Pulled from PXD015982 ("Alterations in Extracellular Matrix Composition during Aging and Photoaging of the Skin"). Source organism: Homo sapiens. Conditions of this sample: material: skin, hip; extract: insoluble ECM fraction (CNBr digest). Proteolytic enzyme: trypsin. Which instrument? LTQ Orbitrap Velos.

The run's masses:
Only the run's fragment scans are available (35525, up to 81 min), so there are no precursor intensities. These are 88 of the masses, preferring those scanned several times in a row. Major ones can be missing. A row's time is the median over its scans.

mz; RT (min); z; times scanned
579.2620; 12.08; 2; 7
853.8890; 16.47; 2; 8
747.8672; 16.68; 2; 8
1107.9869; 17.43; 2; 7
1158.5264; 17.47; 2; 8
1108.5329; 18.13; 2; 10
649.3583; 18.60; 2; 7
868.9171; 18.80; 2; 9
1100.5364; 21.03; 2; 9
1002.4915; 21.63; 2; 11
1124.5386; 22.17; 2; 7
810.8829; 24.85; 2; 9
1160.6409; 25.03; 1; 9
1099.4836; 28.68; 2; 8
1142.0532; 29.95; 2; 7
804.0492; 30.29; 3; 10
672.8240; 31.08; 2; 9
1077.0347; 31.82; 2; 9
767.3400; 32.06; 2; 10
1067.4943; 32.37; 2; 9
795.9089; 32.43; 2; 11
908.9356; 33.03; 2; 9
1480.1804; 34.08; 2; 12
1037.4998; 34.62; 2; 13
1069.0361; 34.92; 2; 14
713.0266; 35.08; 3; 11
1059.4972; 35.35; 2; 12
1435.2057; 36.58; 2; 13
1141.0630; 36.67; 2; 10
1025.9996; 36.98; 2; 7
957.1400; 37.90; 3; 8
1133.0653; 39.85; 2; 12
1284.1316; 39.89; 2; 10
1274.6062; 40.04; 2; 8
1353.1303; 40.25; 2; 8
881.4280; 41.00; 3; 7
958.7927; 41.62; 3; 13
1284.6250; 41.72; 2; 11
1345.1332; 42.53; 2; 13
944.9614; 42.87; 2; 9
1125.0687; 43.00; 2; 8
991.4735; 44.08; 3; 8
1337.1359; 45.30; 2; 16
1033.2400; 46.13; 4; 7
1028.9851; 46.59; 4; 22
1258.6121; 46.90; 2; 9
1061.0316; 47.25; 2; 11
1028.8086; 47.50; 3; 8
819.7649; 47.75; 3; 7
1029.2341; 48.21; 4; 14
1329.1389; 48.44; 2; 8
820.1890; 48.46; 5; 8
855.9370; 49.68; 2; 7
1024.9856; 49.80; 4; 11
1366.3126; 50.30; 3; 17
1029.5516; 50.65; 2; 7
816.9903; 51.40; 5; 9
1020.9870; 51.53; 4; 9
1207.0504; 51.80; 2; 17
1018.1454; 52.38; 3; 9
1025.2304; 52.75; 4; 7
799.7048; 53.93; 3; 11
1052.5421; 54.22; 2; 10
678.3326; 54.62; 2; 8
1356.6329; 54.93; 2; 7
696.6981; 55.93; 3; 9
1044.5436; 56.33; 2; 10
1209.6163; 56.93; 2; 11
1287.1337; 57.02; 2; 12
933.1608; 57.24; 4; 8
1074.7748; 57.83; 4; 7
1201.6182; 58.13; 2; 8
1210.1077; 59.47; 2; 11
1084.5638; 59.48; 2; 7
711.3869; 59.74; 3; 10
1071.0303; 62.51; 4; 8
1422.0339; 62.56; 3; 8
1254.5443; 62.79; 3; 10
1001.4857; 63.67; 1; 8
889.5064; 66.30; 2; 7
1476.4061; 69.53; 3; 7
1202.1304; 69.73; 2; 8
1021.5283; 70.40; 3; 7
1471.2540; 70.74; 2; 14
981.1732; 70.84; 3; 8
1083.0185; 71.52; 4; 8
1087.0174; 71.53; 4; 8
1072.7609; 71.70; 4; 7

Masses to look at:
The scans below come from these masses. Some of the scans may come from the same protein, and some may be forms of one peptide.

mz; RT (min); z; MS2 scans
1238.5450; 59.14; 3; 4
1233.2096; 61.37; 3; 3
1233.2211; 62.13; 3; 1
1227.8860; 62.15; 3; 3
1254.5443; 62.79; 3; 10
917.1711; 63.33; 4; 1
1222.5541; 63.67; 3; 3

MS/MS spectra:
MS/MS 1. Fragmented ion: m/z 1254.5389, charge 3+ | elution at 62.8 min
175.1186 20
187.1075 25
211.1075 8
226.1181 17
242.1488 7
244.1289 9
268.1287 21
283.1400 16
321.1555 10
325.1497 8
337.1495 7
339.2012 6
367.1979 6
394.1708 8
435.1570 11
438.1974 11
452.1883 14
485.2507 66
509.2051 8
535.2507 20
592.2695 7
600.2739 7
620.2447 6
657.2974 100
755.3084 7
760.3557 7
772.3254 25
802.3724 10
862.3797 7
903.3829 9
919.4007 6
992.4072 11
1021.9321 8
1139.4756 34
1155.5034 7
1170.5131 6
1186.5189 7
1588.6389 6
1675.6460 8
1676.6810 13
Identified fragments: 175.1186 y1; 485.2507 y3; 600.2739 y4; 657.2974 y5; 772.3254 y6; 992.4072 y8; 1139.4756 y9; 1588.6389 y14; 1675.6460 y15; 862.3797 b9; 919.4007 b10; 1186.5189 b13; 321.1555 y2-NH3; 187.1075 int. VS; 211.1075 int. P[Oxidation]P; 226.1181 int. GVS-H2O; 244.1289 int. GVS; 268.1287 int. GP[Oxidation]P; 325.1497 int. GP[Oxidation]PG; 367.1979 int. PP[Oxidation]GV; 438.1974 int. P[Oxidation]GPP[Oxidation]G; 535.2507 int. P[Oxidation]PGP[Oxidation]PG
Interpretation: GP[Oxidation]QGHQGP[Oxidation]AGP[Oxidation]PGP[Oxidation]PGPP[Oxidation]GPP[Oxidation]GVSGGGYDFGYDGDFYR (prob. 0.05); or GP[Oxidation]QGHQGP[Oxidation]AGPP[Oxidation]GP[Oxidation]PGP[Oxidation]PGPP[Oxidation]GVSGGGYDFGYDGDFYR (prob. 0.05); or GP[Oxidation]QGHQGP[Oxidation]AGP[Oxidation]PGPP[Oxidation]GP[Oxidation]PGPP[Oxidation]GVSGGGYDFGYDGDFYR (prob. 0.05); or GP[Oxidation]QGHQGP[Oxidation]AGP[Oxidation]PGPPGP[Oxidation]P[Oxidation]GPP[Oxidation]GVSGGGYDFGYDGDFYR (prob. 0.05); or another sequence or form (prob. 0.80)
The site of the modification is ambiguous.
From: Collagen alpha-2(I) chain (COL1A2, P08123), if the peptide is right

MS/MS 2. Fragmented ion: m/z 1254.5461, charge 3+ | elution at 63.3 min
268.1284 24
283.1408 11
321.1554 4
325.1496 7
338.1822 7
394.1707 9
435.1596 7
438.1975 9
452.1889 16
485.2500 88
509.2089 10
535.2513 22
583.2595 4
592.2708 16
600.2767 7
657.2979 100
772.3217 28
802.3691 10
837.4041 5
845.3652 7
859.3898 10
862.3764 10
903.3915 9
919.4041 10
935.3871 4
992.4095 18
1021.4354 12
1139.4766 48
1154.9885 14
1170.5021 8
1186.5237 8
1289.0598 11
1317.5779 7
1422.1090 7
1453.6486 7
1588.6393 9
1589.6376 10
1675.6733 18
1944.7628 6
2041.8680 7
Identified fragments: 338.1822 y2; 485.2500 y3; 600.2767 y4; 657.2979 y5; 772.3217 y6; 935.3871 y7; 992.4095 y8; 1139.4766 y9; 1588.6393 y14; 1675.6733 y15; 2041.8680 y19; 1021.4354 y19 2+; 1154.9885 y22 2+; 1422.1090 y28 2+; 862.3764 b9; 919.4041 b10; 1186.5237 b13; 1453.6486 b16; 321.1554 y2-NH3; 583.2595 y4-NH3; 845.3652 b9-NH3; 268.1284 int. GPP[Oxidation]; 325.1496 int. GPP[Oxidation]G; 438.1975 int. P[Oxidation]GP[Oxidation]PG; 535.2513 int. PP[Oxidation]GP[Oxidation]PG; 1589.6376 y14 M+1
Interpretation: GP[Oxidation]QGHQGP[Oxidation]AGPP[Oxidation]GP[Oxidation]PGP[Oxidation]PGPP[Oxidation]GVSGGGYDFGYDGDFYR (prob. 0.10); or GP[Oxidation]QGHQGP[Oxidation]AGP[Oxidation]PGPP[Oxidation]GP[Oxidation]PGPP[Oxidation]GVSGGGYDFGYDGDFYR (prob. 0.10); or GP[Oxidation]QGHQGP[Oxidation]AGP[Oxidation]PGP[Oxidation]PGPP[Oxidation]GPP[Oxidation]GVSGGGYDFGYDGDFYR (prob. 0.10); or another sequence or form (prob. 0.70)
The site of the modification is ambiguous.
From: Collagen alpha-2(I) chain (COL1A2, P08123), if the peptide is right

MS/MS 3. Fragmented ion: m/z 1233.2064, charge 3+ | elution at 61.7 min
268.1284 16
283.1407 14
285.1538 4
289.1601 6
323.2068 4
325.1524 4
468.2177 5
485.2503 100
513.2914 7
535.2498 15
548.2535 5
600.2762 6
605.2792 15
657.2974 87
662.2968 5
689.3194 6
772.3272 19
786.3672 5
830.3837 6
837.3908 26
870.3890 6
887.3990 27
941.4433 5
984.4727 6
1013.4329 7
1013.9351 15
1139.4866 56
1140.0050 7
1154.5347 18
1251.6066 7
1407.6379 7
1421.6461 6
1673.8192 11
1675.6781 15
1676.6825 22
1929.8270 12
Identified fragments: 485.2503 y3; 600.2762 y4; 657.2974 y5; 772.3272 y6; 1139.4866 y9; 1675.6781 y15; 1013.4329 y19 2+; 283.1407 b3; 605.2792 b6; 662.2968 b7; 830.3837 b9; 887.3990 b10; 984.4727 b11; 1154.5347 b13; 1251.6066 b14; 1421.6461 b16; 468.2177 y3-NH3; 870.3890 b10-NH3; 268.1284 int. GPP[Oxidation]; 325.1524 int. GPP[Oxidation]G; 535.2498 int. PP[Oxidation]GPP[Oxidation]G; 548.2535 int. PQGHQ; 1013.9351 y19 2+ M+1; 1676.6825 y15 M+1
Interpretation: GPQGHQGPAGPP[Oxidation]GPP[Oxidation]GPPGPPGVSGGGYDFGYDGDFYR (prob. 0.30); or GPQGHQGPAGPP[Oxidation]GPPGPP[Oxidation]GPPGVSGGGYDFGYDGDFYR (prob. 0.05); or another sequence or form (prob. 0.65)
The site of the modification is ambiguous.
From: Collagen alpha-2(I) chain (COL1A2, P08123), if the peptide is right

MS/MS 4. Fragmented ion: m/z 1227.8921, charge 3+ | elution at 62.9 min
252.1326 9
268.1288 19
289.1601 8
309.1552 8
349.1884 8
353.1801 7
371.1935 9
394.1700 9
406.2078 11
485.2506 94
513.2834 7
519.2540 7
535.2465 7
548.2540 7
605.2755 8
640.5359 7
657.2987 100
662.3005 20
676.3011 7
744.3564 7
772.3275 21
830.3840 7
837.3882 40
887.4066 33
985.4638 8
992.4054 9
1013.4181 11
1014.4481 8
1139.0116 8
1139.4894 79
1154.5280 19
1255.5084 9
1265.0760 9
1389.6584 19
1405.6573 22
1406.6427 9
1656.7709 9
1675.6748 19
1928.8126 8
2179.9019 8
Identified fragments: 485.2506 y3; 657.2987 y5; 772.3275 y6; 992.4054 y8; 1139.4894 y9; 1675.6748 y15; 1928.8126 y18; 1013.4181 y19 2+; 2179.9019 y21; 1139.0116 y22 2+; 605.2755 b6; 662.3005 b7; 830.3840 b9; 887.4066 b10; 1154.5280 b13; 1405.6573 b16; 1656.7709 b19; 252.1326 int. GPP; 268.1288 int. GPP[Oxidation]; 309.1552 int. GPPG; 349.1884 int. PPGP; 406.2078 int. PGPPG; 519.2540 int. PP[Oxidation]GPPG; 548.2540 int. PQGHQ
Interpretation: GPQGHQGPAGPP[Oxidation]GPPGPPGPPGVSGGGYDFGYDGDFYR (prob. 0.35); or another sequence or form (prob. 0.65)
From: Collagen alpha-2(I) chain (COL1A2, P08123), if the peptide is right

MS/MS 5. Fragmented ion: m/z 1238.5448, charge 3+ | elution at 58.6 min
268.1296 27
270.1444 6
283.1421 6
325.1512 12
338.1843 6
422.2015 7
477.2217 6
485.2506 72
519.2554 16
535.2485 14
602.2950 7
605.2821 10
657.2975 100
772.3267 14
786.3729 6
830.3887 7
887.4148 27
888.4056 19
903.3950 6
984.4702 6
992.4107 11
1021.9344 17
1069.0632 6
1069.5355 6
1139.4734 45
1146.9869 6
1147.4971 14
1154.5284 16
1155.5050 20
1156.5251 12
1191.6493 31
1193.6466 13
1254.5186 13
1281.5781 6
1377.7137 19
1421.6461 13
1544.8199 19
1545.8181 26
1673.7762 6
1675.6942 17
Identified fragments: 338.1843 y2; 485.2506 y3; 657.2975 y5; 772.3267 y6; 992.4107 y8; 1139.4734 y9; 1254.5186 y10; 1675.6942 y15; 1146.9869 y22 2+; 283.1421 b3; 477.2217 b5; 605.2821 b6; 830.3887 b9; 887.4148 b10; 984.4702 b11; 1154.5284 b13; 1421.6461 b16; 268.1296 int. GPP[Oxidation]; 325.1512 int. GPP[Oxidation]G; 519.2554 int. P[Oxidation]PGPPG; 535.2485 int. PP[Oxidation]GPP[Oxidation]G; 1147.4971 y22 2+ M+1
Interpretation: GPQGHQGPAGPP[Oxidation]GPP[Oxidation]GP[Oxidation]PGPPGVSGGGYDFGYDGDFYR (prob. 0.10); or GPQGHQGPAGPP[Oxidation]GP[Oxidation]PGPP[Oxidation]GPPGVSGGGYDFGYDGDFYR (prob. 0.10); or GPQGHQGPAGPP[Oxidation]GP[Oxidation]PGPPGPP[Oxidation]GVSGGGYDFGYDGDFYR (prob. 0.10); or another sequence or form (prob. 0.70)
The site of the modification is ambiguous.
From: Collagen alpha-2(I) chain (COL1A2, P08123), if the peptide is right

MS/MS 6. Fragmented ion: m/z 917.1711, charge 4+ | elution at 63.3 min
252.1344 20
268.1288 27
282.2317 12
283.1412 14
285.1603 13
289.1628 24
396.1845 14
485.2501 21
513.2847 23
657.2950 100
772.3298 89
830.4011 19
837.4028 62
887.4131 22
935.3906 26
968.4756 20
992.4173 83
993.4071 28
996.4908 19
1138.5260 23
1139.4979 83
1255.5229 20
Identified fragments: 485.2501 y3; 657.2950 y5; 772.3298 y6; 935.3906 y7; 992.4173 y8; 1139.4979 y9; 283.1412 b3; 830.4011 b9; 887.4131 b10; 1138.5260 b13; 252.1344 int. GPP
Interpretation: GPQGHQGPAGPPGPPGPPGPPGVSGGGYDFGYDGDFYR (prob. 0.90)
From: Collagen alpha-2(I) chain (COL1A2, P08123)

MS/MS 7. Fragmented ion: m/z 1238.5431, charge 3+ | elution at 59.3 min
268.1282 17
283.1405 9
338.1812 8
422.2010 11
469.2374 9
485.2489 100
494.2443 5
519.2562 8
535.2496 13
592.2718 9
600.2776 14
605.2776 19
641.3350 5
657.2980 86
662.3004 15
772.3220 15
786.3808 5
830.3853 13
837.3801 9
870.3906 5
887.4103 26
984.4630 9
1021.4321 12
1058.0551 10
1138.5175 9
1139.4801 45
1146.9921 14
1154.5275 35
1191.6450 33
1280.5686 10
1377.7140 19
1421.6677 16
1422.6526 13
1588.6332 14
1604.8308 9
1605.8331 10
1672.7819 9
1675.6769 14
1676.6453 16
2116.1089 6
Identified fragments: 338.1812 y2; 485.2489 y3; 600.2776 y4; 657.2980 y5; 772.3220 y6; 1139.4801 y9; 1588.6332 y14; 1675.6769 y15; 1021.4321 y19 2+; 1146.9921 y22 2+; 1280.5686 y25 2+; 283.1405 b3; 605.2776 b6; 662.3004 b7; 830.3853 b9; 887.4103 b10; 984.4630 b11; 1154.5275 b13; 1421.6677 b16; 1672.7819 b19; 870.3906 b10-NH3; 268.1282 int. GPP[Oxidation]; 422.2010 int. P[Oxidation]GPPG; 519.2562 int. PP[Oxidation]GPPG; 535.2496 int. PP[Oxidation]GPP[Oxidation]G
Interpretation: GPQGHQGPAGPP[Oxidation]GPP[Oxidation]GPPGPP[Oxidation]GVSGGGYDFGYDGDFYR (prob. 0.35); or another sequence or form (prob. 0.65)
From: Collagen alpha-2(I) chain (COL1A2, P08123), if the peptide is right

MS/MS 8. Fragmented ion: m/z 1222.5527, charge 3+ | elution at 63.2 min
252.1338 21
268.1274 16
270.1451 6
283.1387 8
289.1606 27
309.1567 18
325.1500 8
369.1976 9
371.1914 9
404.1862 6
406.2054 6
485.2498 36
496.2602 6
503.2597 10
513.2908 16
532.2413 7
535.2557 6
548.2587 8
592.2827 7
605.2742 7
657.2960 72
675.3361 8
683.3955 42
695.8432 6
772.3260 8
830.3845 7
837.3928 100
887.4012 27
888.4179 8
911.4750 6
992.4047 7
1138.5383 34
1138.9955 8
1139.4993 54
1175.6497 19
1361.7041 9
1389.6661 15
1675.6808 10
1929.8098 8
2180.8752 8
The same neutral mass as scan 6, in a different charge state and at about the same time. Shared peaks include that scan's b3, b9, b10, b13, y3, y5, y6 and y8.
Identified fragments: 485.2498 y3; 657.2960 y5; 772.3260 y6; 992.4047 y8; 1675.6808 y15; 1138.9955 y22 2+; 283.1387 b3; 605.2742 b6; 830.3845 b9; 887.4012 b10; 1138.5383 b13; 1389.6661 b16; 252.1338 int. GPP; 309.1567 int. GPPG; 406.2054 int. PGPPG; 503.2597 int. PPGPPG; 548.2587 int. PQGHQ
Interpretation: GPQGHQGPAGPPGPPGPPGPPGVSGGGYDFGYDGDFYR (prob. 0.90)
From: Collagen alpha-2(I) chain (COL1A2, P08123)

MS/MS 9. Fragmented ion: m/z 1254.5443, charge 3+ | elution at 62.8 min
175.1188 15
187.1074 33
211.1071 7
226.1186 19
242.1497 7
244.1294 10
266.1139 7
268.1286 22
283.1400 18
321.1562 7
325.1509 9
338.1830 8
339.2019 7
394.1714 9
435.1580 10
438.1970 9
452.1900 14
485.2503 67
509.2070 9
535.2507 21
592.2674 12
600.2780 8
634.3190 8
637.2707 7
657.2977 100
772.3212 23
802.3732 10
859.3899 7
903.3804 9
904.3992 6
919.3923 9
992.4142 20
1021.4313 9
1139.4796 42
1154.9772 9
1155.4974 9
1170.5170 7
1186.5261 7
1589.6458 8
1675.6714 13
Identified fragments: no assignments
Interpretation: unidentified

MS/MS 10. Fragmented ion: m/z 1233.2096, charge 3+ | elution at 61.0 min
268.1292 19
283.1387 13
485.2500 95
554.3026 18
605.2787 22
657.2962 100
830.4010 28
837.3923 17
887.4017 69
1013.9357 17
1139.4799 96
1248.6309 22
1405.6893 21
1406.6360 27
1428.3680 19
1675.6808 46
Identified fragments: no assignments
Interpretation: unidentified

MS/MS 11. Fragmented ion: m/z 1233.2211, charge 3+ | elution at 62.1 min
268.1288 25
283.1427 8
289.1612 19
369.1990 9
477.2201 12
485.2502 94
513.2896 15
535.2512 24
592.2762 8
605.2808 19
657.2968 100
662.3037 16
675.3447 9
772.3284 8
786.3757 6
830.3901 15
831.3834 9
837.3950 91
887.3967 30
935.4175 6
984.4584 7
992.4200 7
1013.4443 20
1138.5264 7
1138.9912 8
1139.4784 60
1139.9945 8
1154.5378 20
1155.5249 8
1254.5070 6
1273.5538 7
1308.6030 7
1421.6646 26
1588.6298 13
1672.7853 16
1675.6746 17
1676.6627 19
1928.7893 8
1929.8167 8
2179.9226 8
Relative to scan 6, the neutral mass is about 31.99 Da heavier. Recurring here: that scan's b3, b9, b10, y3, y5, y6, y8 and y9.
Identified fragments: 485.2502 y3; 657.2968 y5; 772.3284 y6; 992.4200 y8; 1139.4784 y9; 1254.5070 y10; 1588.6298 y14; 1675.6746 y15; 1928.7893 y18; 1013.4443 y19 2+; 2179.9226 y21; 1138.9912 y22 2+; 283.1427 b3; 477.2201 b5; 605.2808 b6; 662.3037 b7; 830.3901 b9; 887.3967 b10; 984.4584 b11; 1154.5378 b13; 1421.6646 b16; 1672.7853 b19; 268.1288 int. GPP[Oxidation]; 535.2512 int. PP[Oxidation]GPP[Oxidation]G
Interpretation: GPQGHQGPAGPP[Oxidation]GPP[Oxidation]GPPGPPGVSGGGYDFGYDGDFYR (prob. 0.65); or another sequence or form (prob. 0.35)
From: Collagen alpha-2(I) chain (COL1A2, P08123), if the peptide is right

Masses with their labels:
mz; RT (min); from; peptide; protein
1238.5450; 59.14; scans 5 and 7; GPQGHQGPAGPP[Oxidation]GPP[Oxidation]GPPGPP[Oxidation]GVSGGGYDFGYDGDFYR (only a guess); COL1A2, if the peptide is right
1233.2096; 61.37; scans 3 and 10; GPQGHQGPAGPP[Oxidation]GPP[Oxidation]GPPGPPGVSGGGYDFGYDGDFYR (only a guess); COL1A2, if the peptide is right
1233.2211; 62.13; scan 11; GPQGHQGPAGPP[Oxidation]GPP[Oxidation]GPPGPPGVSGGGYDFGYDGDFYR (uncertain); COL1A2, if the peptide is right
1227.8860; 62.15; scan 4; GPQGHQGPAGPP[Oxidation]GPPGPPGPPGVSGGGYDFGYDGDFYR (only a guess); COL1A2, if the peptide is right
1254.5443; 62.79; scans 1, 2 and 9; GP[Oxidation]QGHQGP[Oxidation]AGPP[Oxidation]GP[Oxidation]PGP[Oxidation]PGPP[Oxidation]GVSGGGYDFGYDGDFYR (only a guess); COL1A2, if the peptide is right
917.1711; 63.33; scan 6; GPQGHQGPAGPPGPPGPPGPPGVSGGGYDFGYDGDFYR; COL1A2
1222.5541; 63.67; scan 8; GPQGHQGPAGPPGPPGPPGPPGVSGGGYDFGYDGDFYR; COL1A2